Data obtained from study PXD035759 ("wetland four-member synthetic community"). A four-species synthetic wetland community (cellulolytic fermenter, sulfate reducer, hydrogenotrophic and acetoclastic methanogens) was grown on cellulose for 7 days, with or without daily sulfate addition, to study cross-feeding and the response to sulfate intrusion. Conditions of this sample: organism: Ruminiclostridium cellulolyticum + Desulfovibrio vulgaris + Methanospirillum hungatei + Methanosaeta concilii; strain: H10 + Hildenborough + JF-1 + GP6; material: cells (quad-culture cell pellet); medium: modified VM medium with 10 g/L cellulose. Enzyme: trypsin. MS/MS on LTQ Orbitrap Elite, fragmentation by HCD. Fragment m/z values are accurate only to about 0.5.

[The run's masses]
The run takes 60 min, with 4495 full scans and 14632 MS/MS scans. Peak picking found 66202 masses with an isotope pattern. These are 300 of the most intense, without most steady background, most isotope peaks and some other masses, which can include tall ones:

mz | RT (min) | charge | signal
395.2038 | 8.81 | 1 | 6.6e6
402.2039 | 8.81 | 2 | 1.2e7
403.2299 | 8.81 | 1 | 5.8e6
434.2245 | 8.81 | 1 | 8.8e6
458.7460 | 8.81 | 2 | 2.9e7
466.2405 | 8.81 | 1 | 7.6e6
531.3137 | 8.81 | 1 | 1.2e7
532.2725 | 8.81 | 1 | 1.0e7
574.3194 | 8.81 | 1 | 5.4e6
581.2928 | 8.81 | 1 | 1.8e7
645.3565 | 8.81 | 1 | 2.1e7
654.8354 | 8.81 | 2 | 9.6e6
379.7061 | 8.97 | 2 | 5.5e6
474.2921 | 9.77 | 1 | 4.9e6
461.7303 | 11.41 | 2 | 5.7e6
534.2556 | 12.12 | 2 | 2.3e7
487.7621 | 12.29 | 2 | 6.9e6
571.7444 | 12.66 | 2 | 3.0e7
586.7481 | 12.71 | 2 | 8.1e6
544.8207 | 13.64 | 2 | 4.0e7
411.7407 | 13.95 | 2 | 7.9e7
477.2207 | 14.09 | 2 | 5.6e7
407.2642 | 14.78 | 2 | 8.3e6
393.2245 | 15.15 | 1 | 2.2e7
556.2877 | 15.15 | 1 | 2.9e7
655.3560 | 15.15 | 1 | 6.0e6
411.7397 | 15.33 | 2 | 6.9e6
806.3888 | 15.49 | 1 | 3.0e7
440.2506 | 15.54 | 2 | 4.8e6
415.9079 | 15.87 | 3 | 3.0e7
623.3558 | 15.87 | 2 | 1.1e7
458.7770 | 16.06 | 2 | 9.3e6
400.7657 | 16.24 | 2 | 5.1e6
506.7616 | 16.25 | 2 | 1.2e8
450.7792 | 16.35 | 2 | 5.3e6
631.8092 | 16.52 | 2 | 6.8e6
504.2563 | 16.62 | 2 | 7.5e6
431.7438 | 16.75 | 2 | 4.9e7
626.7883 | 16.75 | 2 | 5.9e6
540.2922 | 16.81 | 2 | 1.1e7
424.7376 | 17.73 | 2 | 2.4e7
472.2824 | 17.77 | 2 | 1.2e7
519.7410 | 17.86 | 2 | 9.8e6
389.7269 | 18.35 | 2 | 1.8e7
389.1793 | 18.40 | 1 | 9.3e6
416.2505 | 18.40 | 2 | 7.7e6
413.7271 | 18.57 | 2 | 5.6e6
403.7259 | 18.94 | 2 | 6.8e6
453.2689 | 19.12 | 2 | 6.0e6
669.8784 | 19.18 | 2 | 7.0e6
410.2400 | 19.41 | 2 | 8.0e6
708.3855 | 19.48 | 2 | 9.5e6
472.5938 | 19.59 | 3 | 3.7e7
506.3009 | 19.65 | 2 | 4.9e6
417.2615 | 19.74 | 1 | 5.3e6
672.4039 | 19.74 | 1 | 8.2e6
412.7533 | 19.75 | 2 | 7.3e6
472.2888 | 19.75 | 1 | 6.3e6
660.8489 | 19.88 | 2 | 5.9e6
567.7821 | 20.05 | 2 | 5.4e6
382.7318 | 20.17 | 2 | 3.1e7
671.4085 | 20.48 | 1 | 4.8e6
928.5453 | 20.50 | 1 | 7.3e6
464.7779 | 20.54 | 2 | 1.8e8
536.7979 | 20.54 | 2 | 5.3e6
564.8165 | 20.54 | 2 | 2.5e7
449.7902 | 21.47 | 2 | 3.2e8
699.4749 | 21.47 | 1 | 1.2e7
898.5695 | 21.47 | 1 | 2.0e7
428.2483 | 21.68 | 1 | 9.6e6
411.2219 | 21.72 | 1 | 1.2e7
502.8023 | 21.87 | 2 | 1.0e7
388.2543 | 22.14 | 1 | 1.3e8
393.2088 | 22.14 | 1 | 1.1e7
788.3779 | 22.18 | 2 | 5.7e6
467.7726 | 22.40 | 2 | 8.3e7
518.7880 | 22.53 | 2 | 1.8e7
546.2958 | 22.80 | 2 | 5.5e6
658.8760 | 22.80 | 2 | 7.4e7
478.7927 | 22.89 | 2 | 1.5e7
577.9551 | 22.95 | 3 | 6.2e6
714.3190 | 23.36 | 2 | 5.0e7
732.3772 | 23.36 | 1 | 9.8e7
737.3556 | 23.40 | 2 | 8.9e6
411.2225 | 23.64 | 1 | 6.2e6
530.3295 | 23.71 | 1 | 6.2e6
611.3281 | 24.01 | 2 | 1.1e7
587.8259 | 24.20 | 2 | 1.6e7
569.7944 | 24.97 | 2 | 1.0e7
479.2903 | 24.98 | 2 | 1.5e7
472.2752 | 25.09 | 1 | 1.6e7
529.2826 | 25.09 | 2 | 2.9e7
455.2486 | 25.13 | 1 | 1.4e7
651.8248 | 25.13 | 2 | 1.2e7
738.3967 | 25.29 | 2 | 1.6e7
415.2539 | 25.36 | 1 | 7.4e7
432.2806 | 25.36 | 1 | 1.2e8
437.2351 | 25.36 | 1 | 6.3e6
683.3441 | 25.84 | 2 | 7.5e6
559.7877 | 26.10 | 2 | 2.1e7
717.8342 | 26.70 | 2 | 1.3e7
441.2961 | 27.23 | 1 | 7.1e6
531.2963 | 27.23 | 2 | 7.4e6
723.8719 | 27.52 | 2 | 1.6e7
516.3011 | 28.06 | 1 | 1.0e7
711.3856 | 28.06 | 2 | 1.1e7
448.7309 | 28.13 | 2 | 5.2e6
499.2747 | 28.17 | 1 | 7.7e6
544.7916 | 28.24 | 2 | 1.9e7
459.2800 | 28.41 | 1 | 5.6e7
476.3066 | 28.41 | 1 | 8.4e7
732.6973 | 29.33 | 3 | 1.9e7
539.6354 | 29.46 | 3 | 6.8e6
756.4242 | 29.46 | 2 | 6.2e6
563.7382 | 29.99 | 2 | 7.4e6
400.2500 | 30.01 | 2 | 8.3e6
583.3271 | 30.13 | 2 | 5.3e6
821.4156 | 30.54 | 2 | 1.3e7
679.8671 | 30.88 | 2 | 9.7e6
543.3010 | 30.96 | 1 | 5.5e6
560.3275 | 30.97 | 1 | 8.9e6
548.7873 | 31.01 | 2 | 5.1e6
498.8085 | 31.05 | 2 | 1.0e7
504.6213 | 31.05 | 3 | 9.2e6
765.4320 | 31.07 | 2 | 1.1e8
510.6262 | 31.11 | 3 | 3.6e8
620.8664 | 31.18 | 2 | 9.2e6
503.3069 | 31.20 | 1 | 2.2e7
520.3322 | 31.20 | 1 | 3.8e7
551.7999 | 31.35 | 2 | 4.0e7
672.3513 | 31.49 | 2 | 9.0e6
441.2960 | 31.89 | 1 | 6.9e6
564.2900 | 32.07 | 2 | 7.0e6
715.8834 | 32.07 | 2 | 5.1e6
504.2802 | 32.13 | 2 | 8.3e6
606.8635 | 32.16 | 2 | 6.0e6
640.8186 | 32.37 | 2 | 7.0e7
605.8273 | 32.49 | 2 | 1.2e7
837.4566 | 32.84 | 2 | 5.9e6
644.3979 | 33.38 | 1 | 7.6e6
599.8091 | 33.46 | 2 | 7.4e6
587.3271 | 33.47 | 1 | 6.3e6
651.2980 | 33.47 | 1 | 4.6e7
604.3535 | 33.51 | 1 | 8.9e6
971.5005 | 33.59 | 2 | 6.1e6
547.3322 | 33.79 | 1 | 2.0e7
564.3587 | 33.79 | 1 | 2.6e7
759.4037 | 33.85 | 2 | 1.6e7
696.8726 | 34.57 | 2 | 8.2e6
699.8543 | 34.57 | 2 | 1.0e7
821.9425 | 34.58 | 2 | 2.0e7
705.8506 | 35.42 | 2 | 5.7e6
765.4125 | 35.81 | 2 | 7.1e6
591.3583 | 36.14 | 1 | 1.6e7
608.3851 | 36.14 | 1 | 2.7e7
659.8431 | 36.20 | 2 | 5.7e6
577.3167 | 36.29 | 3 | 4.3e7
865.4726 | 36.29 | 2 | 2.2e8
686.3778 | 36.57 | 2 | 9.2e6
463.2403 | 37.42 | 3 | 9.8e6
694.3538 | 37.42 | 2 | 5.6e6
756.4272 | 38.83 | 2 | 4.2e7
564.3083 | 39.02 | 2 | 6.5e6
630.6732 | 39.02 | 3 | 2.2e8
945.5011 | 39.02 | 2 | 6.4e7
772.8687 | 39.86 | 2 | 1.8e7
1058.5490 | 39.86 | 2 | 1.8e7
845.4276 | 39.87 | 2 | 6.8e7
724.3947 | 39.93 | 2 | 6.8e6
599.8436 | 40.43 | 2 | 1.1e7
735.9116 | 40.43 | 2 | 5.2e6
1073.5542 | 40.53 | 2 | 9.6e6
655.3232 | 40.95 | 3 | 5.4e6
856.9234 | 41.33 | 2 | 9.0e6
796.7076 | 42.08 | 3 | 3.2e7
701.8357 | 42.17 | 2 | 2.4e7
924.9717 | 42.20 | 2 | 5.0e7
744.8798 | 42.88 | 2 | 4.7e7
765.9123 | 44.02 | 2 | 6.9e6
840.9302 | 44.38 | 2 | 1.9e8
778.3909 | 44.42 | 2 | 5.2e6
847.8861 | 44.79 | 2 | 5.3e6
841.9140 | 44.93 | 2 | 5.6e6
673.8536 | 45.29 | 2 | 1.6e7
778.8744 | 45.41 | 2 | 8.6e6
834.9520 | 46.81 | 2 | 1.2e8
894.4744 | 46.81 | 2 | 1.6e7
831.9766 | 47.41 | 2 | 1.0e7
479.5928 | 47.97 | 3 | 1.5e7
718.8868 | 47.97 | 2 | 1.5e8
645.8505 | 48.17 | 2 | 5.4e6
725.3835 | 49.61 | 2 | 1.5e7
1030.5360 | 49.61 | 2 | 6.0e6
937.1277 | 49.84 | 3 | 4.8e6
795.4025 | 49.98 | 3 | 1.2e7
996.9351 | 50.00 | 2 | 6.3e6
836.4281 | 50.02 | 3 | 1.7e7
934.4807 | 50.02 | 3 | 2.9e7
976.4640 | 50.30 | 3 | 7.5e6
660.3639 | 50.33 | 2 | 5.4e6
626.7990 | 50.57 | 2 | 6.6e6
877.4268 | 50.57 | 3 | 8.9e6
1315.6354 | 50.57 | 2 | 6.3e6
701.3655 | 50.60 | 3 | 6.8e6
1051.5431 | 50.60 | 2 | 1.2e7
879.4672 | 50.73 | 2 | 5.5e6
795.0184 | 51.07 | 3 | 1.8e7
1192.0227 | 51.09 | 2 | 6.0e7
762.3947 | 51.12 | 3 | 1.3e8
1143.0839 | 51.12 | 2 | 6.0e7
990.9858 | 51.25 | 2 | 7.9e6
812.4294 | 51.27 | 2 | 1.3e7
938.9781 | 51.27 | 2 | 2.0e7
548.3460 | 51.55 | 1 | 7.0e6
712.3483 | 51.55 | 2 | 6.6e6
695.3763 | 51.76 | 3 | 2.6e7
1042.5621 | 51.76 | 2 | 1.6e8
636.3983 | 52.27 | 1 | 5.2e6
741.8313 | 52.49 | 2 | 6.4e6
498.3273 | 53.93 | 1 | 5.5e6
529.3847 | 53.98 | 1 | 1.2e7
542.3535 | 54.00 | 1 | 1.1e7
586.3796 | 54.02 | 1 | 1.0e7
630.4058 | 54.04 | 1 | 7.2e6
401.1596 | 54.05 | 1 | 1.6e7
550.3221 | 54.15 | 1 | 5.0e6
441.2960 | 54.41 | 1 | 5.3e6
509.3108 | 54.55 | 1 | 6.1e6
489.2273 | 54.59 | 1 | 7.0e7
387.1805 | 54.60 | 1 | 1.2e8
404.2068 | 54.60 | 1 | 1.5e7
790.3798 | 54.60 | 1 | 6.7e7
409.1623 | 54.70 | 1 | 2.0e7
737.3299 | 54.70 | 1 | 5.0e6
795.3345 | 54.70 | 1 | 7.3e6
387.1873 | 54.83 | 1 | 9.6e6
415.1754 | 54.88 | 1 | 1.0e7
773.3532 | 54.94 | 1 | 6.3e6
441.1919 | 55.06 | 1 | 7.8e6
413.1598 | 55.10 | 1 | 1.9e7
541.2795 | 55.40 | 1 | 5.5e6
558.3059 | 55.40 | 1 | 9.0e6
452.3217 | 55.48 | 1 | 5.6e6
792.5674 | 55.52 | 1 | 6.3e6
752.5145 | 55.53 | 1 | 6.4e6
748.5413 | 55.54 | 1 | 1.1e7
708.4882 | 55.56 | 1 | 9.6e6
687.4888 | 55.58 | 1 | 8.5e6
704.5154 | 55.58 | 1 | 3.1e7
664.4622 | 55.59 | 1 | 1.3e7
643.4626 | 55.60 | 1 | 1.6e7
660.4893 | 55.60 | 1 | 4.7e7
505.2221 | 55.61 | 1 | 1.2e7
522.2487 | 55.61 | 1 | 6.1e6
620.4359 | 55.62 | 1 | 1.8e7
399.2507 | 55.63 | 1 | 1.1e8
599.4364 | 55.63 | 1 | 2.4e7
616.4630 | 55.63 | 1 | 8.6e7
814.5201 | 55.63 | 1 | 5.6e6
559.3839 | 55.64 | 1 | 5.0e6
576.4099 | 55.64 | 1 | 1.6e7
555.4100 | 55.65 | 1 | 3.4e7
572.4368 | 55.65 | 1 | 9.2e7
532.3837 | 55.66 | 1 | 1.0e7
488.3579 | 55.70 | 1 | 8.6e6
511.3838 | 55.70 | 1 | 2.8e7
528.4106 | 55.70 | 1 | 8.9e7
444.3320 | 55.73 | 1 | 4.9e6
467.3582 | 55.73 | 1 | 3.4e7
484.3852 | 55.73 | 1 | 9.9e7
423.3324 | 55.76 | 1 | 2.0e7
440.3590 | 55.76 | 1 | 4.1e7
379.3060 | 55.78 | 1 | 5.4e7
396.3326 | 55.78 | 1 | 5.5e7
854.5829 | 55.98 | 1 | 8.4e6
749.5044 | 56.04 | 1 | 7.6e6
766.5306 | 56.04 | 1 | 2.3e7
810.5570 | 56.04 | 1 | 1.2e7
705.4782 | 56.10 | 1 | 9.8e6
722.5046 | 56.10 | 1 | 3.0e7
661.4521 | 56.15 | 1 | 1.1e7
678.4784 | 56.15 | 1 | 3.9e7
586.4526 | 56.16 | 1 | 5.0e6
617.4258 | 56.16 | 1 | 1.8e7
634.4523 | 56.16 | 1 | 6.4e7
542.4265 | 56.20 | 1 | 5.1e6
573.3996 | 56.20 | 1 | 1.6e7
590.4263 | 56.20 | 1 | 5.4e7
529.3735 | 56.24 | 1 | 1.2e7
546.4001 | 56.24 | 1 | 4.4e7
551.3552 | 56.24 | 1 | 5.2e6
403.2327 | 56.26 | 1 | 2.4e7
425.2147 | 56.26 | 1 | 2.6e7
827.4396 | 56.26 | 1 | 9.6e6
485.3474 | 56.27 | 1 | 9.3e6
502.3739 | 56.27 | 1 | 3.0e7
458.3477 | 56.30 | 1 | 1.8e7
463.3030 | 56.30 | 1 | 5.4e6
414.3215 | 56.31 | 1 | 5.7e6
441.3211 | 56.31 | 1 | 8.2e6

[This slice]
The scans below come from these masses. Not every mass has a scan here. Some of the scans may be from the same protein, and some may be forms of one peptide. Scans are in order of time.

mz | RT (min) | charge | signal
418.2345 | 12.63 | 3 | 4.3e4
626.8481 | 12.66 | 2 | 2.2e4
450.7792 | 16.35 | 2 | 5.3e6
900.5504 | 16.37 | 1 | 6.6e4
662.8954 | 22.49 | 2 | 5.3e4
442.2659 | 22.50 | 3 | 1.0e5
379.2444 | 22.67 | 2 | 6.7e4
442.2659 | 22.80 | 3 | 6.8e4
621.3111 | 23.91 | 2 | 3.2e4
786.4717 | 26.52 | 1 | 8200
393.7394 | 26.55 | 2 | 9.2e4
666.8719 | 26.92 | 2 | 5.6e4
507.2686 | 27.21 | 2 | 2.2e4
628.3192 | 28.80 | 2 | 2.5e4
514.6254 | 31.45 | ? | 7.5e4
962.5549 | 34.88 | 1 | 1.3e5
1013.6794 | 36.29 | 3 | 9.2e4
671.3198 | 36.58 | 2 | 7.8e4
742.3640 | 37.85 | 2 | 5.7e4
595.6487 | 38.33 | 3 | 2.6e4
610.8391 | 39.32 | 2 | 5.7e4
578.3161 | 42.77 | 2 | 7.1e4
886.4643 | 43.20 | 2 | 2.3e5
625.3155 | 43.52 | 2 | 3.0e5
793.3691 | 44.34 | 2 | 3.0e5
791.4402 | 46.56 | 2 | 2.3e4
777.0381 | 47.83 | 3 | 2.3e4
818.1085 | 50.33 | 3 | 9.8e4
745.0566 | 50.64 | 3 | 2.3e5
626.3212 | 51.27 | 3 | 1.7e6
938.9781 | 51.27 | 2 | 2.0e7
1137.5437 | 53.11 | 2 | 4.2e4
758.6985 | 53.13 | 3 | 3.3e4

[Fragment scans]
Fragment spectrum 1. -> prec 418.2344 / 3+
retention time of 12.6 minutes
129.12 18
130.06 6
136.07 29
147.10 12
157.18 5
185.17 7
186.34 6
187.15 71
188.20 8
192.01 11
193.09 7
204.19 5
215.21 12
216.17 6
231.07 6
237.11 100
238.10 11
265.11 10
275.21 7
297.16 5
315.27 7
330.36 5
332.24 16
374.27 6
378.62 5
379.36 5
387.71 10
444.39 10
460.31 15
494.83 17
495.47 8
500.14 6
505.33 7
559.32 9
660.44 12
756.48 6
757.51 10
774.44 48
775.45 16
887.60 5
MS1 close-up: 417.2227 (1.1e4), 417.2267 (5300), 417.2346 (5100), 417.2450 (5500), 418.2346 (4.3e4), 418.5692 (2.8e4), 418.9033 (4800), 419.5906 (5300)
Ion assignments:
* 147.10 = y_1
* 275.21 = y_2
* 332.24 = y_3
* 460.31 = y_4
* 559.32 = y_5
* 187.15 = y_5^3+
* 660.44 = y_6
* 774.44 = y_7
* 387.71 = y_7^2+
* 887.60 = y_8
* 444.39 = y_8^2+
* 494.83 = y_9^2+
* 265.11 = b_2
* 297.16 = b_5^2+
* 129.12 = y_1-H2O
* 315.27 = y_3-NH3
* 756.48 = y_7-H2O
* 237.11 = a_2
* 136.07 = immonium Y
Putative peptide: TYTINTVKGQK (99%)
Source protein: Uncharacterized protein (Ccel_1475, B8I203)

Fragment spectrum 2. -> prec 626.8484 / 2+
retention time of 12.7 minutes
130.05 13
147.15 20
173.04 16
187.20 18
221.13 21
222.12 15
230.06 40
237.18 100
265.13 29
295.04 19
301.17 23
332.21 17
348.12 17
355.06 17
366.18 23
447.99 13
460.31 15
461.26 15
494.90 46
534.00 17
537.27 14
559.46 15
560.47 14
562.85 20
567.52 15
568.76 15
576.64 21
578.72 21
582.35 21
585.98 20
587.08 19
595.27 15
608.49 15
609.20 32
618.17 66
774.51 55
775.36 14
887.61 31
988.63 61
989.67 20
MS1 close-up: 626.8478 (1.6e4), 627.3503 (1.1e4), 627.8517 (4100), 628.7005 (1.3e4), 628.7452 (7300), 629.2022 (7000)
The same neutral mass as scan 1, at another charge and at about the same time. Recurring here: that scan's b_2, y_1, y_3, y_4, y_5, y_7, y_8 and y_9^2+.
Ion assignments:
* 147.15 = y_1
* 332.21 = y_3
* 460.31 = y_4
* 559.46 = y_5
* 774.51 = y_7
* 887.61 = y_8
* 988.63 = y_9
* 494.90 = y_9^2+
* 576.64 = y_10^2+
* 265.13 = b_2
* 366.18 = b_3
* 130.05 = y_1-NH3
* 567.52 = y_10-H2O^2+
* 348.12 = b_3-H2O
* 461.26 = b_4-H2O
* 237.18 = a_2
* 618.17 = p-H2O^2+
* 775.36 = y_7 13C
* 989.67 = y_9 13C
Putative peptide: TYTINTVKGQK (99%)
Source protein: Uncharacterized protein (Ccel_1475, B8I203)

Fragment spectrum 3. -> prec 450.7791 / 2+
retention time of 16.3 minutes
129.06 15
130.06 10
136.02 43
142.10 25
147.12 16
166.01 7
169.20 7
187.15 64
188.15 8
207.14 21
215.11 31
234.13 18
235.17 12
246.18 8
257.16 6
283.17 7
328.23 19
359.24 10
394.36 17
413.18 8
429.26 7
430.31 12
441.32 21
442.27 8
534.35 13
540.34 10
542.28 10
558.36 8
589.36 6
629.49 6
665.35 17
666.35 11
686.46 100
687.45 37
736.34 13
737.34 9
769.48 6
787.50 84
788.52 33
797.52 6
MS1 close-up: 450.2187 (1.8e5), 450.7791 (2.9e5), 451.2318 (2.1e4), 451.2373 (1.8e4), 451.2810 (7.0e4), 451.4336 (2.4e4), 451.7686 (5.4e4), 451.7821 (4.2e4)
Ion assignments:
* 147.12 = y_1
* 246.18 = y_2
* 359.24 = y_3
* 430.31 = y_4
* 558.36 = y_5
* 629.49 = y_6
* 686.46 = y_7
* 787.50 = y_8
* 394.36 = y_8^2+
* 215.11 = b_2
* 542.28 = b_6
* 129.06 = y_1-H2O
* 540.34 = y_5-H2O
* 769.48 = y_8-H2O
* 736.34 = b_8-H2O
* 187.15 = a_2
* 687.45 = y_7 13C
* 788.52 = y_8 13C
Putative peptide: ITGAQALVK (99%)
Source protein: Acetolactate synthase (Ccel_3437, B8I1U0)

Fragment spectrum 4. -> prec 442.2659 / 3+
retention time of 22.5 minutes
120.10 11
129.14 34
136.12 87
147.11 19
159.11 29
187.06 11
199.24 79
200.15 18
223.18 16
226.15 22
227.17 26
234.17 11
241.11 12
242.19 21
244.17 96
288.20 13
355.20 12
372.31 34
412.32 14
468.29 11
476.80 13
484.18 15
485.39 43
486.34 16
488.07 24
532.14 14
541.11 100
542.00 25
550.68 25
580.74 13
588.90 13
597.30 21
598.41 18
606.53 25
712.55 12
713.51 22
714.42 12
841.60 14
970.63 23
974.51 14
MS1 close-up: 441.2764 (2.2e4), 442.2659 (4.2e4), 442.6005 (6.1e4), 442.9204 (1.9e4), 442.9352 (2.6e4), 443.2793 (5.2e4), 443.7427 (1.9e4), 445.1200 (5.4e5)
Ion assignments:
* 147.11 = y_1
* 244.17 = y_2
* 372.31 = y_3
* 485.39 = y_4
* 712.55 = y_6
* 841.60 = y_7
* 970.63 = y_8
* 606.53 = y_10^2+
* 227.17 = b_2
* 484.18 = b_4
* 129.14 = y_1-H2O
* 226.15 = y_2-H2O
* 597.30 = y_10-H2O^2+
* 199.24 = a_2
* 468.29 = y_4-NH3 or b_8-H2O^2+
* 486.34 = y_4 13C
Putative peptide: ILQEENIIKPK (99%)
Source protein: Transcriptional regulator, MerR family (Ccel_0592, B8I749)

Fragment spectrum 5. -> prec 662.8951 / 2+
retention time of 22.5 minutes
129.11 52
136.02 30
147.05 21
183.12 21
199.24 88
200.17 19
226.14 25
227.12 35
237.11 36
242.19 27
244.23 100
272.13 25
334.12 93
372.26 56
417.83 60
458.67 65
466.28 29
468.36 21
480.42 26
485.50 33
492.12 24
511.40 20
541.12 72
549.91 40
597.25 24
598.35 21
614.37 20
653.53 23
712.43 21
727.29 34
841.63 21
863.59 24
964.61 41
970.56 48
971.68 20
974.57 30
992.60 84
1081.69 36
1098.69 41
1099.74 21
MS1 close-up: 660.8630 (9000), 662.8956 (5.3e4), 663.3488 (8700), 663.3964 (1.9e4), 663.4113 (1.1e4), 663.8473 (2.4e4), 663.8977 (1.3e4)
The same neutral mass as scan 4, at another charge and at about the same time. Shared peaks include that scan's b_2, y_1, y_2, y_3, y_4, y_6, y_7 and y_8.
Ion assignments:
* 147.05 = y_1
* 244.23 = y_2
* 372.26 = y_3
* 485.50 = y_4
* 712.43 = y_6
* 841.63 = y_7
* 970.56 = y_8
* 1098.69 = y_9
* 549.91 = y_9^2+
* 227.12 = b_2
* 727.29 = b_6
* 1081.69 = b_9
* 129.11 = y_1-H2O
* 226.14 = y_2-H2O
* 468.36 = y_4-NH3
* 466.28 = b_4-H2O
* 199.24 = a_2
* 971.68 = y_8 13C
* 1099.74 = y_9 13C
Putative peptide: ILQEENIIKPK (99%)
Source protein: Transcriptional regulator, MerR family (Ccel_0592, B8I749)

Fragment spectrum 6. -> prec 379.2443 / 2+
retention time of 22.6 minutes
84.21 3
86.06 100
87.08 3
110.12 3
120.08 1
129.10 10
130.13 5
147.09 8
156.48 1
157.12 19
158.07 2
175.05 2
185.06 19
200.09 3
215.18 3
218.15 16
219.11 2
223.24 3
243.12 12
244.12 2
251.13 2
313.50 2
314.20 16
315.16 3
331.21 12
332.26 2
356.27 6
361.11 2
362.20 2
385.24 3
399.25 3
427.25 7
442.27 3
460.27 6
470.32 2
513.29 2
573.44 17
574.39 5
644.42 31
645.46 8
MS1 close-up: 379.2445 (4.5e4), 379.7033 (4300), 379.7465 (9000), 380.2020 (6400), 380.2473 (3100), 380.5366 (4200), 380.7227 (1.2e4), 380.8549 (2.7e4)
Ion assignments:
* 147.09 = y_1
* 218.15 = y_2
* 331.21 = y_3
* 460.27 = y_4
* 573.44 = y_5
* 644.42 = y_6
* 185.06 = b_2
* 427.25 = b_4
* 129.10 = y_1-H2O
* 200.09 = y_2-H2O
* 314.20 = y_3-NH3
* 442.27 = y_4-H2O
* 157.12 = a_2
* 399.25 = a_4
* 574.39 = y_5 13C
* 645.46 = y_6 13C
Putative peptide: IALEIAK (99%)
Source protein: Outer membrane efflux protein (Ccel_3395, B8I1P8)

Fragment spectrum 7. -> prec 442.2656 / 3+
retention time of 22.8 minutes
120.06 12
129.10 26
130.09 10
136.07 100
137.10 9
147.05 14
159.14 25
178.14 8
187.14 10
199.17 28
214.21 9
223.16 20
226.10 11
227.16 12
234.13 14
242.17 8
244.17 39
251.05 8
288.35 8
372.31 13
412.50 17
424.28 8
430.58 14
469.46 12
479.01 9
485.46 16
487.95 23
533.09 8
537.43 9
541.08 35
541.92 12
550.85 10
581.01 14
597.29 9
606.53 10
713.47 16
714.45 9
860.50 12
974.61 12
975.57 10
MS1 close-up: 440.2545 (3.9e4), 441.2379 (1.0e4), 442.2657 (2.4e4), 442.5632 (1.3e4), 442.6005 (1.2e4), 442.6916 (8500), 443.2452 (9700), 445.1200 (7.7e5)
Same neutral mass as scan 5, at another charge and at about the same time. Recurring here: that scan's b_2, y_1, y_2, y_3 and y_4.
Ion assignments:
* 147.05 = y_1
* 244.17 = y_2
* 372.31 = y_3
* 485.46 = y_4
* 606.53 = y_10^2+
* 227.16 = b_2
* 129.10 = y_1-H2O
* 226.10 = y_2-H2O
* 581.01 = b_10-H2O^2+
* 199.17 = a_2
* 541.08 = b_9^2+ or y_9-H2O^2+
Putative peptide: ILQEENIIKPK (99%)
Source protein: Transcriptional regulator, MerR family (Ccel_0592, B8I749)

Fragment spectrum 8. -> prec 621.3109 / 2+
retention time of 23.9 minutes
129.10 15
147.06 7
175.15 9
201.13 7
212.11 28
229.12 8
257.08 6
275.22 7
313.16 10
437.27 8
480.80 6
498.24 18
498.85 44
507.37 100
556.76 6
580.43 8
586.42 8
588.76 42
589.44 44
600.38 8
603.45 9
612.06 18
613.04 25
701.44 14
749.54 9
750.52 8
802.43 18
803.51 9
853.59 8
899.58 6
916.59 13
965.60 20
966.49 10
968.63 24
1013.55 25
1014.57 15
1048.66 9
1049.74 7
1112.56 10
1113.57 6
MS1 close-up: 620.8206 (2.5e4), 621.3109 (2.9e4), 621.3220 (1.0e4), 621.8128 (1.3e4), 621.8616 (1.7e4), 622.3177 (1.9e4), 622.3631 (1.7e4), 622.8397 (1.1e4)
Ion assignments:
* 175.15 = y_1
* 437.27 = y_3
* 600.38 = y_4
* 701.44 = y_5
* 802.43 = y_6
* 916.59 = y_7
* 1013.55 = y_8
* 507.37 = y_8^2+
* 229.12 = b_2
* 968.63 = b_8
* 257.08 = y_2-NH3
* 899.58 = y_7-NH3
* 201.13 = a_2
* 803.51 = y_6 13C
* 1014.57 = y_8 13C
Putative peptide: LDPNTTYYVR (99%)
Source protein: Uncharacterized protein (Ccel_1475, B8I203)

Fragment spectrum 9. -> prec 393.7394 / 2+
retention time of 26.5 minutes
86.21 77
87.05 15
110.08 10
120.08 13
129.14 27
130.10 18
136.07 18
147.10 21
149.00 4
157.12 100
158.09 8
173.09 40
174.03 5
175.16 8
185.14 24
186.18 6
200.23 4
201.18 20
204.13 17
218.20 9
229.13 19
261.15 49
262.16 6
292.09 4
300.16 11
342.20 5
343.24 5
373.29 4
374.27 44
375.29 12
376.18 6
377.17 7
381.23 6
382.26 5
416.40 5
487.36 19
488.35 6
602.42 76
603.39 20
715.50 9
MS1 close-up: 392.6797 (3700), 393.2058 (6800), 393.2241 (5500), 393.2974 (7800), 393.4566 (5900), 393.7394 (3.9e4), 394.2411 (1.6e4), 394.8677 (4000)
Ion assignments:
* 147.10 = y_1
* 204.13 = y_2
* 261.15 = y_3
* 374.27 = y_4
* 487.36 = y_5
* 602.42 = y_6
* 715.50 = y_7
* 185.14 = b_2
* 300.16 = b_3
* 129.14 = y_1-H2O
* 157.12 = a_2
* 86.21 = immonium L/I
* 375.29 = y_4 13C
* 488.35 = y_5 13C
* 603.39 = y_6 13C
Putative peptide: ALDILGGK (99%)
Source protein: Ribosomal RNA small subunit methyltransferase G (rsmG, B8I2A8)

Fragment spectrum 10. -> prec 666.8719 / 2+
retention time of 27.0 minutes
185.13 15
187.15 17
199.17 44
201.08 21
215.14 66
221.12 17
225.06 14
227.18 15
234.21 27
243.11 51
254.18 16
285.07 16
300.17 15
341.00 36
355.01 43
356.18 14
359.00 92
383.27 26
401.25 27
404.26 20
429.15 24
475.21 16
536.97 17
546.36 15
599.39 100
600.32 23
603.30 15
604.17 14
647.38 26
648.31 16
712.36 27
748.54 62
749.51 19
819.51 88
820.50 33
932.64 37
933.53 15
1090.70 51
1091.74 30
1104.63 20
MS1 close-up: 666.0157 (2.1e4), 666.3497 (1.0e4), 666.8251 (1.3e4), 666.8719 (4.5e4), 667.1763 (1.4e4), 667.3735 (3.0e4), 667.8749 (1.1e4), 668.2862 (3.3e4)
Ion assignments:
* 234.21 = y_2
* 404.26 = y_4
* 475.21 = y_5
* 546.36 = y_6
* 647.38 = y_7
* 748.54 = y_8
* 819.51 = y_9
* 932.64 = y_10
* 1090.70 = y_12
* 243.11 = b_2
* 300.17 = b_3
* 401.25 = b_4
* 536.97 = y_12-H2O^2+
* 225.06 = b_2-H2O
* 383.27 = b_4-H2O
* 215.14 = a_2
* 749.51 = y_8 13C
* 820.50 = y_9 13C
* 933.53 = y_10 13C
* 1091.74 = y_12 13C
Putative peptide: LEGTLATTAAGISK (99%)
Source protein: Dihydropteroate synthase (Ccel_1330, B8I186)

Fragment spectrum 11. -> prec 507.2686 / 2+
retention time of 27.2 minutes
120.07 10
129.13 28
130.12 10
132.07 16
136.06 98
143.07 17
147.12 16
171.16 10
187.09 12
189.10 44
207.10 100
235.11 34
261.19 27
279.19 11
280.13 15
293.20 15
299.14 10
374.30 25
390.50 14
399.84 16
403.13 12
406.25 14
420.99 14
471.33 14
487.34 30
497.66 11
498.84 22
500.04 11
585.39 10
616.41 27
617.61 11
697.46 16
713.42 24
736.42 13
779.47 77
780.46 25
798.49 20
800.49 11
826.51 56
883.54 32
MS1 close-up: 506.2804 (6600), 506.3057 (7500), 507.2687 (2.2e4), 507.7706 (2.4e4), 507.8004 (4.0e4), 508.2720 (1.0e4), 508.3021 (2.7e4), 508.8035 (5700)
Ion assignments:
* 147.12 = y_1
* 261.19 = y_2
* 374.30 = y_3
* 487.34 = y_4
* 616.41 = y_5
* 779.47 = y_6
* 390.50 = y_6^2+
* 235.11 = b_2
* 129.13 = y_1-H2O
* 207.10 = a_2
* 136.06 = immonium Y
* 780.46 = y_6 13C
Putative peptide: AYYEILNK (99%)
Source protein: Outer membrane efflux protein (Ccel_3395, B8I1P8)

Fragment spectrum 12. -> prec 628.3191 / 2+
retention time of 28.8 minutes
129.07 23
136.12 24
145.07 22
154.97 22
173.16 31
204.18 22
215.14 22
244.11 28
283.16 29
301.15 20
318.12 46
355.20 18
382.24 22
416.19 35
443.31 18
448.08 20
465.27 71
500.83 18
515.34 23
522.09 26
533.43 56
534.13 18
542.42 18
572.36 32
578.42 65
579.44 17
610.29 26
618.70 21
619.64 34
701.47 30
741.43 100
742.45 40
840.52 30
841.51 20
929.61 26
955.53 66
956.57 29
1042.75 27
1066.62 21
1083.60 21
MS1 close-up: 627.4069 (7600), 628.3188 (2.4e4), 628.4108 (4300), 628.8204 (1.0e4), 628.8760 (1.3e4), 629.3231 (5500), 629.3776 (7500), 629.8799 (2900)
Ion assignments:
* 204.18 = y_2
* 318.12 = y_3
* 465.27 = y_4
* 578.42 = y_5
* 741.43 = y_6
* 840.52 = y_7
* 955.53 = y_8
* 1083.60 = y_9
* 542.42 = y_9^2+
* 173.16 = b_2
* 301.15 = b_3
* 416.19 = b_4
* 515.34 = b_5
* 129.07 = y_1-H2O
* 1066.62 = y_9-NH3
* 154.97 = b_2-H2O
* 283.16 = b_3-H2O
* 145.07 = a_2
* 619.64 = p-H2O^2+
* 136.12 = immonium Y
* 579.44 = y_5 13C
* 742.45 = y_6 13C
* 841.51 = y_7 13C
* 956.57 = y_8 13C
Putative peptide: ATQDVYLFNGK (99%)
Source protein: Uncharacterized protein (Ccel_1475, B8I203)

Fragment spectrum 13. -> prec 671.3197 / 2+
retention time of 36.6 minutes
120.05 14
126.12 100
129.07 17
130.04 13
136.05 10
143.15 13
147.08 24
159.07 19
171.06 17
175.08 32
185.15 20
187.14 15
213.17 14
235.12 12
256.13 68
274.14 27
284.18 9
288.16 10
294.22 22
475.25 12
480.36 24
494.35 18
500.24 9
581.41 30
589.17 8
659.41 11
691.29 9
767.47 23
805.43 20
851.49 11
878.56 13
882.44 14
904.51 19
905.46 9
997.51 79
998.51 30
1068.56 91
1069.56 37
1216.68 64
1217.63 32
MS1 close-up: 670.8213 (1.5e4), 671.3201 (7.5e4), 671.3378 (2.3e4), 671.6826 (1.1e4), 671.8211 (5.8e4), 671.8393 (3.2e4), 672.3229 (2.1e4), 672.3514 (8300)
Ion assignments:
* 294.22 = y_2
* 480.36 = y_3
* 581.41 = y_4
* 767.47 = y_6
* 882.44 = y_7
* 997.51 = y_8
* 1068.56 = y_9
* 175.08 = b_2
* 274.14 = b_3
* 129.07 = y_1-H2O
* 256.13 = b_3-H2O
* 147.08 = a_2 or y_1
* 120.05 = immonium F
* 159.07 = immonium W
* 998.51 = y_8 13C
* 1069.56 = y_9 13C
Putative peptide: SSVADDSVTWFK (99%)
Source protein: Uncharacterized protein (Ccel_1475, B8I203)

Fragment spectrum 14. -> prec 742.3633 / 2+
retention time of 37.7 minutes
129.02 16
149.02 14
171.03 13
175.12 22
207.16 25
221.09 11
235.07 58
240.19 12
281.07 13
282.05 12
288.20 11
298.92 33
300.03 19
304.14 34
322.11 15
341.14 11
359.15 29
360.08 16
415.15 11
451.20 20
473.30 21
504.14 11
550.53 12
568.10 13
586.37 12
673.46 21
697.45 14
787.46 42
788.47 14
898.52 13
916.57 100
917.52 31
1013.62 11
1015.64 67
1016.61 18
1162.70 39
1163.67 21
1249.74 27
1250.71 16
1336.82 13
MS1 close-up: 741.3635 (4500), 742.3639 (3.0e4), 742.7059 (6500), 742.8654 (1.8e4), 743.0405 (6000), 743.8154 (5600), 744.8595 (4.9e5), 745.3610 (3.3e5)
Ion assignments:
* 175.12 = y_1
* 288.20 = y_2
* 359.15 = y_3
* 473.30 = y_4
* 586.37 = y_5
* 673.46 = y_6
* 787.46 = y_7
* 916.57 = y_8
* 1015.64 = y_9
* 1162.70 = y_10
* 1249.74 = y_11
* 1336.82 = y_12
* 235.07 = b_2
* 322.11 = b_3
* 697.45 = b_6
* 304.14 = b_3-H2O
* 451.20 = b_4-H2O
* 207.16 = a_2
* 898.52 = y_8-H2O or b_8
* 788.47 = y_7 13C
* 917.52 = y_8 13C
* 1016.61 = y_9 13C
* 1163.67 = y_10 13C
* 1250.71 = y_11 13C
Putative peptide: M[Oxidation]SSFVENSINAIR (99%)
Source protein: GMP synthase [glutamine-hydrolyzing] (guaA, B8I4P0)

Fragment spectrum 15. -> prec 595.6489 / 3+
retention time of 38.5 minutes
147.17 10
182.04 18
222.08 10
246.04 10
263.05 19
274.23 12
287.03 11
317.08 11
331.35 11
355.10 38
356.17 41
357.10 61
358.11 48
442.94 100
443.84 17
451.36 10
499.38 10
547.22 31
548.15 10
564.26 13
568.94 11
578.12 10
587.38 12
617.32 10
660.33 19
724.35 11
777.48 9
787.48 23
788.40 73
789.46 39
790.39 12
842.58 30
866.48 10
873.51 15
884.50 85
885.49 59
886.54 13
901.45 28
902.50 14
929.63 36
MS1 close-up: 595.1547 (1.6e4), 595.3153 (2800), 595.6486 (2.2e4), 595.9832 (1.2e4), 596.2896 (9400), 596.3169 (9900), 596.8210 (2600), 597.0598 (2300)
Ion assignments:
* 147.17 = y_1
* 617.32 = y_5
* 787.48 = y_7
* 884.50 = y_8
* 442.94 = y_8^2+
* 499.38 = y_9^2+
* 547.22 = b_4
* 274.23 = b_4^2+
* 660.33 = b_5
* 788.40 = b_6
* 901.45 = b_7
* 451.36 = b_7^2+
* 866.48 = y_8-H2O
* 548.15 = b_4 13C
* 789.46 = b_6 13C
* 885.49 = y_8 13C
* 902.50 = b_7 13C
Putative peptide: RNM[Oxidation]ELQIPGINNEIK (99%)
Source protein: Outer membrane protein-like protein (Ccel_3396, B8I1P9)

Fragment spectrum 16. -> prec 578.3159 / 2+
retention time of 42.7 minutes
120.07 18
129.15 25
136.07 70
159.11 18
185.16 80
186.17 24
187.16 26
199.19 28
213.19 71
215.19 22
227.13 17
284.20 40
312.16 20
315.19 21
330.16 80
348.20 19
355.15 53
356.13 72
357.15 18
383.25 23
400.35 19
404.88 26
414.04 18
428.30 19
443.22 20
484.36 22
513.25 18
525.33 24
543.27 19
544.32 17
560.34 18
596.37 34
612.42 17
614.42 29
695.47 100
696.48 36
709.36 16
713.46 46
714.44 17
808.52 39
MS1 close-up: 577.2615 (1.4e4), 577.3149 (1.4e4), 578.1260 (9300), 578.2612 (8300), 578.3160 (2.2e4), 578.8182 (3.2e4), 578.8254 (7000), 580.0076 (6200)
Ion assignments: no assignments
Putative peptide: unidentified

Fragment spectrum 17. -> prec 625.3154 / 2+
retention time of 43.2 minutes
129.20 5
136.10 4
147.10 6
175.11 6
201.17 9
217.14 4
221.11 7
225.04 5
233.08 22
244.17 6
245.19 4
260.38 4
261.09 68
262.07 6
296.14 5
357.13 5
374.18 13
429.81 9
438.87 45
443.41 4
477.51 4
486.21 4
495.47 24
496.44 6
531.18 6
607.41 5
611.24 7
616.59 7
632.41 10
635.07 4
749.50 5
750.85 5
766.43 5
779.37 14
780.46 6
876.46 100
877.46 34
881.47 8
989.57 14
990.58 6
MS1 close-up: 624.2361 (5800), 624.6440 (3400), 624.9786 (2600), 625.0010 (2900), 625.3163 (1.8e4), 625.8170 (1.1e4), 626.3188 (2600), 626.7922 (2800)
Ion assignments:
* 175.11 = y_1
* 531.18 = y_4
* 632.41 = y_5
* 779.37 = y_6
* 876.46 = y_7
* 438.87 = y_7^2+
* 989.57 = y_8
* 495.47 = y_8^2+
* 261.09 = b_2
* 374.18 = b_3
* 429.81 = y_7-H2O^2+
* 357.13 = b_3-NH3
* 233.08 = a_2
* 780.46 = y_6 13C
* 877.46 = y_7 13C
* 990.58 = y_8 13C
Putative peptide: MELPFTNIER (99%)
Source protein: Ribosomal RNA small subunit methyltransferase G (rsmG, B8I2A8)

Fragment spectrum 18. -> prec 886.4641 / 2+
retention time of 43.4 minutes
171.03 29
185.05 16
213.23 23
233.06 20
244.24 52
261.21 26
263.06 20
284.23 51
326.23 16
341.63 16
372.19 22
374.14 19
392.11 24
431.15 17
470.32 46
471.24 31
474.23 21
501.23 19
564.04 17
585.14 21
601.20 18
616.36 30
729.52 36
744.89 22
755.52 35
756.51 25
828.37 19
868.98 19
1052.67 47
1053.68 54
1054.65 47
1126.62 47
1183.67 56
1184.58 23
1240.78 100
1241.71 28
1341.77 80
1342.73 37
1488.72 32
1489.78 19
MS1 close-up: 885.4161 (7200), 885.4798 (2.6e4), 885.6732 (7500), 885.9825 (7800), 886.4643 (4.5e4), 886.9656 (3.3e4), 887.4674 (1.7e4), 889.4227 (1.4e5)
Ion assignments:
* 244.24 = y_2
* 372.19 = y_4
* 501.23 = y_5
* 616.36 = y_6
* 729.52 = y_7
* 828.37 = y_8
* 1126.62 = y_11
* 564.04 = y_11^2+
* 1183.67 = y_12
* 1240.78 = y_13
* 1341.77 = y_14
* 1488.72 = y_15
* 744.89 = y_15^2+
* 171.03 = b_2
* 284.23 = b_3
* 431.15 = b_4
* 1184.58 = y_12 13C
* 1241.71 = y_13 13C
* 1342.73 = y_14 13C
* 1489.78 = y_15 13C
Putative peptide: GIIFTGGPNSVLDEGAPK (99%)
Source protein: GMP synthase [glutamine-hydrolyzing] (guaA, B8I4P0)

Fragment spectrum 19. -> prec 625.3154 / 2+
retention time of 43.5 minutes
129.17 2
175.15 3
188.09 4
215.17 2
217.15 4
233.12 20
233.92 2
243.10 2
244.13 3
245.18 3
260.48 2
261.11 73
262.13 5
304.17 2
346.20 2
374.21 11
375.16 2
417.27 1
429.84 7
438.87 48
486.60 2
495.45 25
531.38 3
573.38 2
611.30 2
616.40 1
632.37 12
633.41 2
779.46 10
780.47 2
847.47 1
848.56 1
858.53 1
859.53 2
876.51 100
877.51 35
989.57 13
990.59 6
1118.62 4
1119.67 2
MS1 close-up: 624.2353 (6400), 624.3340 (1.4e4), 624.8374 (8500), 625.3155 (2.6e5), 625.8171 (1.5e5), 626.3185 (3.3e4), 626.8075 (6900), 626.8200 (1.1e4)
The same precursor as scan 17 and at about the same time. The peaks in common include scan 17's y_1, y_4, y_5, y_6, y_7, y_7^2+, y_8 and y_8^2+.
Ion assignments:
* 175.15 = y_1
* 304.17 = y_2
* 417.27 = y_3
* 531.38 = y_4
* 632.37 = y_5
* 779.46 = y_6
* 876.51 = y_7
* 438.87 = y_7^2+
* 989.57 = y_8
* 495.45 = y_8^2+
* 1118.62 = y_9
* 261.11 = b_2
* 374.21 = b_3
* 429.84 = y_7-H2O^2+
* 243.10 = b_2-H2O
* 244.13 = b_2-NH3
* 233.12 = a_2
* 346.20 = a_3
* 375.16 = b_3 13C
* 633.41 = y_5 13C
* 780.47 = y_6 13C
* 877.51 = y_7 13C
* 990.59 = y_8 13C
* 1119.67 = y_9 13C
Putative peptide: MELPFTNIER (99%)
Source protein: Ribosomal RNA small subunit methyltransferase G (rsmG, B8I2A8)

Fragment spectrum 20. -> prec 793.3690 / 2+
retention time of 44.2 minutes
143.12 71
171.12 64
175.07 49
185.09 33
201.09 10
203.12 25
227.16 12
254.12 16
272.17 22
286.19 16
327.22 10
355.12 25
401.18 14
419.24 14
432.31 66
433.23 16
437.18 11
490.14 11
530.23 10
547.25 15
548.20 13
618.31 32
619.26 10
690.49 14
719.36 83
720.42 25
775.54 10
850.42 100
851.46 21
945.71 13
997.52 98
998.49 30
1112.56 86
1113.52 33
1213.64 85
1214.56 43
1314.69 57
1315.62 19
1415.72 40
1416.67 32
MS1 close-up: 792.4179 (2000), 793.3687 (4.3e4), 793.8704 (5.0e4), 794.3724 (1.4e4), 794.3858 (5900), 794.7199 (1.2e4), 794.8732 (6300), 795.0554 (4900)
Ion assignments:
* 175.07 = y_1
* 432.31 = y_3
* 547.25 = y_4
* 618.31 = y_5
* 719.36 = y_6
* 850.42 = y_7
* 997.52 = y_8
* 1112.56 = y_9
* 1213.64 = y_10
* 1314.69 = y_11
* 1415.72 = y_12
* 171.12 = b_2
* 272.17 = b_3
* 530.23 = y_4-NH3
* 254.12 = b_3-H2O
* 355.12 = b_4-H2O
* 143.12 = a_2
* 433.23 = y_3 13C
* 619.26 = y_5 13C
* 720.42 = y_6 13C
* 851.46 = y_7 13C
* 998.49 = y_8 13C
* 1113.52 = y_9 13C
* 1214.56 = y_10 13C
* 1315.62 = y_11 13C
* 1416.67 = y_12 13C
Putative peptide: AVTTTDFMTADWAR (99%)
Source protein: GMP synthase [glutamine-hydrolyzing] (guaA, B8I4P0)

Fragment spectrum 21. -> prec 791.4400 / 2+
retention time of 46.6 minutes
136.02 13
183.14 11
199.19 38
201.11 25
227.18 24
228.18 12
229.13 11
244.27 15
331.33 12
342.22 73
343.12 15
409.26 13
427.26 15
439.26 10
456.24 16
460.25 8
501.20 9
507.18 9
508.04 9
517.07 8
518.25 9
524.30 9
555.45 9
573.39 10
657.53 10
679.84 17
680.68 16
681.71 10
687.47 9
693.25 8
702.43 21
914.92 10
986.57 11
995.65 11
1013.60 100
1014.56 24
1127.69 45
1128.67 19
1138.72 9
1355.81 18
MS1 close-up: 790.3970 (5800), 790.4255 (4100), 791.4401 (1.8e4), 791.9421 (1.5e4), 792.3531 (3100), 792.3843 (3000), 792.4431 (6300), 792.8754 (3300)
Ion assignments:
* 244.27 = y_2
* 331.33 = y_3
* 460.25 = y_4
* 573.39 = y_5
* 702.43 = y_6
* 1013.60 = y_9
* 1127.69 = y_10
* 1355.81 = y_12
* 342.22 = b_3
* 995.65 = y_9-H2O
* 199.19 = a_2
* 227.18 = b_2 or y_2-NH3
* 555.45 = y_5-H2O or y_10-H2O^2+
* 1014.56 = y_9 13C
* 1128.67 = y_10 13C
Putative peptide: LLDINPTIELESPK (99%)
Source protein: Integrase family protein (Ccel_1654, B8I2L2)

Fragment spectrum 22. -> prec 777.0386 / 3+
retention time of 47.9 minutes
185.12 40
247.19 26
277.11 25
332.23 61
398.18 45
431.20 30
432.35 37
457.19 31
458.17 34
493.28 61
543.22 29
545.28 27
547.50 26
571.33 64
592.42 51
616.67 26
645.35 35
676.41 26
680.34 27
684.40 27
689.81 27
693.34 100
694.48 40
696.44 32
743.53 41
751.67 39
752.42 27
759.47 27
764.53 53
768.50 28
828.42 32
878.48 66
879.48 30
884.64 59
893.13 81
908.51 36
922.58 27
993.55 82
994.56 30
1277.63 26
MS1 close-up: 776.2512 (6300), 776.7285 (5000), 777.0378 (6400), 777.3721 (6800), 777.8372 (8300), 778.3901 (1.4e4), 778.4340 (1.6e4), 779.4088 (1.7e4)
Ion assignments:
* 493.28 = y_5
* 247.19 = y_5^2+
* 592.42 = y_6
* 693.34 = y_7
* 764.53 = y_8
* 878.48 = y_9
* 993.55 = y_10
* 751.67 = y_14^2+
* 893.13 = y_17^2+
* 185.12 = b_2
* 332.23 = b_3
* 431.20 = b_4
* 545.28 = b_5
* 828.42 = b_8
* 676.41 = y_7-NH3
* 696.44 = b_7-NH3
* 694.48 = y_7 13C
* 879.48 = y_9 13C
* 994.56 = y_10 13C
Putative peptide: IAFVNPADVM[Oxidation]DFDNATVSSTAK (99%)
Source protein: Terminase small subunit (Ccel_3051, B8I911)

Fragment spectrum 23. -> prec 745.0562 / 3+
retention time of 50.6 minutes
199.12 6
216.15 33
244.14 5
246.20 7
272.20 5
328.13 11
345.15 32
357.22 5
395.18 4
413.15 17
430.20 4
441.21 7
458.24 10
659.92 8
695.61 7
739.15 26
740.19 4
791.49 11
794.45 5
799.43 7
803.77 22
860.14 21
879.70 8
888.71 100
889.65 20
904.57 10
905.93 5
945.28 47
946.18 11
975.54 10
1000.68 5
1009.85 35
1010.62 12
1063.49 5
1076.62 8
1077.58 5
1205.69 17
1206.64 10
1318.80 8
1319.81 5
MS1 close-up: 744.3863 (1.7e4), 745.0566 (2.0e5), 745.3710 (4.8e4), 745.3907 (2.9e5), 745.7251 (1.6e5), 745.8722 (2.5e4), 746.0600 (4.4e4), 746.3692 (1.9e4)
Ion assignments:
* 246.20 = y_2
* 791.49 = y_7
* 904.57 = y_8
* 975.54 = y_9
* 1076.62 = y_10
* 1205.69 = y_11
* 1318.80 = y_12
* 659.92 = y_12^2+
* 695.61 = y_13^2+
* 803.77 = y_15^2+
* 860.14 = y_16^2+
* 888.71 = y_17^2+
* 945.28 = y_18^2+
* 1009.85 = y_19^2+
* 216.15 = b_2
* 345.15 = b_3
* 458.24 = b_4
* 357.22 = y_3-H2O
* 794.45 = y_15-H2O^2+
* 879.70 = y_17-H2O^2+
* 1000.68 = y_19-H2O^2+
* 199.12 = b_2-NH3
* 328.13 = b_3-NH3
* 441.21 = b_4-NH3
* 430.20 = a_4
* 1077.58 = y_10 13C
* 1206.64 = y_11 13C
* 1319.81 = y_12 13C
Putative peptide: TNELGLESAIETALSNSKEVK (99%)
Source protein: Outer membrane efflux protein (Ccel_3395, B8I1P8)

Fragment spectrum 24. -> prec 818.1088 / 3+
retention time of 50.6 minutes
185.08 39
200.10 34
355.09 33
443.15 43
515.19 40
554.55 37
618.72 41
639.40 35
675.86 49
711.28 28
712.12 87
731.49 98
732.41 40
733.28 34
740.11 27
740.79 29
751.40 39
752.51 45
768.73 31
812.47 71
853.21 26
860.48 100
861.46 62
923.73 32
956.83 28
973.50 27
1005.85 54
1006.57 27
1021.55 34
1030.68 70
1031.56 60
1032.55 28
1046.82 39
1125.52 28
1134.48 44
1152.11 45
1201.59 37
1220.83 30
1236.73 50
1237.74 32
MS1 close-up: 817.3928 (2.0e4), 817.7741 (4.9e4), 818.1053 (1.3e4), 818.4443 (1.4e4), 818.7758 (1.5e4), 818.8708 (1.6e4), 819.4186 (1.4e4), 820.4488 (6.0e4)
Ion assignments: no assignments
Putative peptide: none found

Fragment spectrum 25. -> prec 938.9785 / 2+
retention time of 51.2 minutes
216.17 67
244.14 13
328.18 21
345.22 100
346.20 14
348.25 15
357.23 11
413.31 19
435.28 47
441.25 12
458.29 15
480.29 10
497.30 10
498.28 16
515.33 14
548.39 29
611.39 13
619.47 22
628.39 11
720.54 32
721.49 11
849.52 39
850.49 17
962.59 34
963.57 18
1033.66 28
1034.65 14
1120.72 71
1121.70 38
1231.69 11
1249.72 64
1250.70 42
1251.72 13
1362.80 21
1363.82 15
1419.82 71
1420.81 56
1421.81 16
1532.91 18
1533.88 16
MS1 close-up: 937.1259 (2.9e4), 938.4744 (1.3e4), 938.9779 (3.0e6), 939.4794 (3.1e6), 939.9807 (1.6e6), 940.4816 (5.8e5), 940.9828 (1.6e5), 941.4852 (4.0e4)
Relative to scan 23, the neutral mass is about 356.20 Da lighter. Shared peaks include scan 23's b_2, b_3 and b_4. Moved by the same mass: scan 23's y_7 to 435.28 (y_4 here), y_8 to 548.39 (y_5 here), y_9 to 619.47 (y_6 here), y_10 to 720.54 (y_7 here), y_11 to 849.52 (y_8 here).
Ion assignments:
* 348.25 = y_3
* 435.28 = y_4
* 548.39 = y_5
* 619.47 = y_6
* 720.54 = y_7
* 849.52 = y_8
* 962.59 = y_9
* 1033.66 = y_10
* 1120.72 = y_11
* 1249.72 = y_12
* 1362.80 = y_13
* 1419.82 = y_14
* 1532.91 = y_15
* 216.17 = b_2
* 345.22 = b_3
* 458.29 = b_4
* 515.33 = b_5
* 628.39 = b_6
* 1231.69 = y_12-H2O
* 328.18 = b_3-NH3
* 441.25 = b_4-NH3
* 497.30 = b_5-H2O
* 498.28 = b_5-NH3
* 611.39 = b_6-NH3
* 721.49 = y_7 13C
* 850.49 = y_8 13C
* 963.57 = y_9 13C
* 1034.65 = y_10 13C
* 1121.70 = y_11 13C
* 1250.70 = y_12 13C
* 1363.82 = y_13 13C
* 1420.81 = y_14 13C
* 1533.88 = y_15 13C
Putative peptide: TNELGLESAIETALSNSK (99%)
Source protein: Outer membrane efflux protein (Ccel_3395, B8I1P8)

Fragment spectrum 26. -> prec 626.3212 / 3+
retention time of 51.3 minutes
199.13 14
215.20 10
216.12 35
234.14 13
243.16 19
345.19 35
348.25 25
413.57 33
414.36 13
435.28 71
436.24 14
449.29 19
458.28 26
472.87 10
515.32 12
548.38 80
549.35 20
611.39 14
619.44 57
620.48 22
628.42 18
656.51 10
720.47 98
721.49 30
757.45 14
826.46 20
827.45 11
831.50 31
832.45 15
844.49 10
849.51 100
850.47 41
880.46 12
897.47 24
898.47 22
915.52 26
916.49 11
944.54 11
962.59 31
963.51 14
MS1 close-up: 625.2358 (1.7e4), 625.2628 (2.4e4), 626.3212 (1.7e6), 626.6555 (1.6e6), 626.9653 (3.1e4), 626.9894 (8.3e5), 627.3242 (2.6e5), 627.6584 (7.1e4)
The same neutral mass as scan 25, in a different charge state and at about the same time. Recurring here: scan 25's b_6, y_3, y_4, y_5, y_6, y_7, y_8 and y_9.
Ion assignments:
* 234.14 = y_2
* 348.25 = y_3
* 435.28 = y_4
* 548.38 = y_5
* 619.44 = y_6
* 720.47 = y_7
* 849.51 = y_8
* 962.59 = y_9
* 831.50 = y_16^2+
* 216.12 = b_2
* 345.19 = b_3
* 458.28 = b_4
* 515.32 = b_5
* 628.42 = b_6
* 757.45 = b_7
* 844.49 = b_8
* 915.52 = b_9
* 944.54 = y_9-H2O
* 472.87 = y_9-H2O^2+
* 199.13 = b_2-NH3
* 611.39 = b_6-NH3
* 826.46 = b_8-H2O
* 897.47 = b_9-H2O
* 449.29 = b_9-H2O^2+
* 656.51 = b_13-H2O^2+
* 436.24 = y_4 13C
* 549.35 = y_5 13C
* 620.48 = y_6 13C
* 721.49 = y_7 13C
* 850.47 = y_8 13C
* 916.49 = b_9 13C
* 963.51 = y_9 13C
Putative peptide: TNELGLESAIETALSNSK (99%)
Source protein: Outer membrane efflux protein (Ccel_3395, B8I1P8)

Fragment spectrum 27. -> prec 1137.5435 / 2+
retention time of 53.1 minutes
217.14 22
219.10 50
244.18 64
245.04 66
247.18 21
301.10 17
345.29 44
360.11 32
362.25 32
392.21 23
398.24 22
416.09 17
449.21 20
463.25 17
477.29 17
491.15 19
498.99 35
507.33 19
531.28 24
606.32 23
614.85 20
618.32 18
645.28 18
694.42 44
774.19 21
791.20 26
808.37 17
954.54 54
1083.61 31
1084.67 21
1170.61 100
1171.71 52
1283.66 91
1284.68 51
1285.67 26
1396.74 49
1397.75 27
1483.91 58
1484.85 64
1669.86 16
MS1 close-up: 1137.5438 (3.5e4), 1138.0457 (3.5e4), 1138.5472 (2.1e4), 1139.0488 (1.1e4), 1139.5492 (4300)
Ion assignments:
* 244.18 = y_2
* 345.29 = y_3
* 531.28 = y_5
* 694.42 = y_6
* 954.54 = y_8
* 1083.61 = y_9
* 1170.61 = y_10
* 1283.66 = y_11
* 1396.74 = y_12
* 1483.91 = y_13
* 247.18 = b_2
* 362.25 = b_3
* 491.15 = b_4
* 606.32 = b_5
* 398.24 = y_4-H2O
* 645.28 = b_6-H2O
* 774.19 = b_7-NH3
* 219.10 = a_2
* 463.25 = a_4
* 1084.67 = y_9 13C
* 1171.71 = y_10 13C
* 1284.68 = y_11 13C
* 1397.75 = y_12 13C
* 1484.85 = y_13 13C
Putative peptide: VFDEDGQSLLSEFIYDATPK (99%)
Source protein: Uncharacterized protein (Ccel_1475, B8I203)

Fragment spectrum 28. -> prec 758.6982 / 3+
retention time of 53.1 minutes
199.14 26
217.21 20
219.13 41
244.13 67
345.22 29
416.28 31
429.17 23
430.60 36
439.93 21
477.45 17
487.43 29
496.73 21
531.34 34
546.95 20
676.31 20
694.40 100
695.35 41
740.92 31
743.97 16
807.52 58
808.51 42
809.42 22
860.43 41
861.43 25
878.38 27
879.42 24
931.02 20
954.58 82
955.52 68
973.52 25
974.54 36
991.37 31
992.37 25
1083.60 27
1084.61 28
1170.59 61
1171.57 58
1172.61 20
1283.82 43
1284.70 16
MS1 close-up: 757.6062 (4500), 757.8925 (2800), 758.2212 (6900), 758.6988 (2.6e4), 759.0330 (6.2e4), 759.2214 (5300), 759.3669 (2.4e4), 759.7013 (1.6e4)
The same neutral mass as scan 27, in a different charge state and at about the same time. Recurring here: that scan's y_2, y_3, y_5, y_6, y_8, y_9, y_10 and y_11.
Ion assignments:
* 244.13 = y_2
* 345.22 = y_3
* 416.28 = y_4
* 531.34 = y_5
* 694.40 = y_6
* 807.52 = y_7
* 954.58 = y_8
* 1083.60 = y_9
* 1170.59 = y_10
* 1283.82 = y_11
* 878.38 = b_8
* 439.93 = b_8^2+
* 991.37 = b_9
* 676.31 = y_6-H2O
* 973.52 = b_9-H2O
* 219.13 = a_2
* 695.35 = y_6 13C
* 992.37 = b_9 13C
* 1284.70 = y_11 13C
Putative peptide: VFDEDGQSLLSEFIYDATPK (99%)
Source protein: Uncharacterized protein (Ccel_1475, B8I203)

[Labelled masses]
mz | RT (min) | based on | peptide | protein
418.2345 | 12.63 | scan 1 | TYTINTVKGQK | Uncharacterized protein (B8I203)
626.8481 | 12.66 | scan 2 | TYTINTVKGQK | Uncharacterized protein (B8I203)
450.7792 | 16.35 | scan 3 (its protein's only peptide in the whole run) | ITGAQALVK | Acetolactate synthase (B8I1U0) (rests on one peptide)
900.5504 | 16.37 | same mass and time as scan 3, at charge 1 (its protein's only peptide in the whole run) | ITGAQALVK | Acetolactate synthase (B8I1U0) (rests on one peptide)
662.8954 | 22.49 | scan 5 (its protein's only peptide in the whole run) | ILQEENIIKPK | Transcriptional regulator, MerR family (B8I749) (rests on one peptide)
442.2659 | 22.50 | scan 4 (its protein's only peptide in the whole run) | ILQEENIIKPK | Transcriptional regulator, MerR family (B8I749) (rests on one peptide)
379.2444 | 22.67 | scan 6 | IALEIAK | Outer membrane efflux protein (B8I1P8)
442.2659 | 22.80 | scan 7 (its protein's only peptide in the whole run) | ILQEENIIKPK | Transcriptional regulator, MerR family (B8I749) (rests on one peptide)
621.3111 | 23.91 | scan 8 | LDPNTTYYVR | Uncharacterized protein (B8I203)
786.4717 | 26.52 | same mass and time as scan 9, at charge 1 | ALDILGGK | rsmG
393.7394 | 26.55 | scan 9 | ALDILGGK | rsmG
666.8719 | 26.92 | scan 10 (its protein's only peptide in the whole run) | LEGTLATTAAGISK | Dihydropteroate synthase (B8I186) (rests on one peptide)
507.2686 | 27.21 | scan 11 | AYYEILNK | Outer membrane efflux protein (B8I1P8)
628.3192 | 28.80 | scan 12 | ATQDVYLFNGK | Uncharacterized protein (B8I203)
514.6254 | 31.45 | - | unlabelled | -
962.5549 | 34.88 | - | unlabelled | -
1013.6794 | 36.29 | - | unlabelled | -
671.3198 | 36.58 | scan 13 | SSVADDSVTWFK | Uncharacterized protein (B8I203)
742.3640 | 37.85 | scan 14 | M[Oxidation]SSFVENSINAIR | guaA
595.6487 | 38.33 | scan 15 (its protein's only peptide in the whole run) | RNM[Oxidation]ELQIPGINNEIK | Outer membrane protein-like protein (B8I1P9) (rests on one peptide)
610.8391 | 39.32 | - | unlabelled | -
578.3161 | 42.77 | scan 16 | unlabelled | -
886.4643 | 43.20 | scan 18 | GIIFTGGPNSVLDEGAPK | guaA
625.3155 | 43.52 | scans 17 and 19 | MELPFTNIER | rsmG
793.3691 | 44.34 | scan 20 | AVTTTDFMTADWAR | guaA
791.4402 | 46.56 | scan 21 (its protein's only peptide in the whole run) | LLDINPTIELESPK | Integrase family protein (B8I2L2) (rests on one peptide)
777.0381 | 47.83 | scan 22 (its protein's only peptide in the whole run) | IAFVNPADVM[Oxidation]DFDNATVSSTAK | Terminase small subunit (B8I911) (rests on one peptide)
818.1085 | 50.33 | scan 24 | unlabelled | -
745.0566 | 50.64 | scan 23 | TNELGLESAIETALSNSKEVK | Outer membrane efflux protein (B8I1P8)
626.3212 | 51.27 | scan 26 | TNELGLESAIETALSNSK | Outer membrane efflux protein (B8I1P8)
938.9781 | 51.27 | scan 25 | TNELGLESAIETALSNSK | Outer membrane efflux protein (B8I1P8)
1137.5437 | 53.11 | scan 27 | VFDEDGQSLLSEFIYDATPK | Uncharacterized protein (B8I203)
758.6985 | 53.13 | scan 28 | VFDEDGQSLLSEFIYDATPK | Uncharacterized protein (B8I203)

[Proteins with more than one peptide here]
- Scans 1, 2, 8, 12, 13, 27 and 28: 5 peptides of Uncharacterized protein (Ccel_1475, B8I203). These scans cover residues 50-61, 115-124, 199-229 and 273-283 of its 327 residues.
- Scans 6, 11, 23, 25 and 26: 4 peptides of Outer membrane efflux protein (Ccel_3395, B8I1P8). These scans cover residues 28-48, 121-128 and 345-351 of its 365 residues.
- Scans 9, 17 and 19: 2 peptides of Ribosomal RNA small subunit methyltransferase G (rsmG, B8I2A8). These scans cover residues 190-197 and 204-213 of its 241 residues.
- Scans 14, 18 and 20: 3 peptides of GMP synthase [glutamine-hydrolyzing] (guaA, B8I4P0). These scans cover residues 49-66, 198-210 and 460-473 of its 511 residues.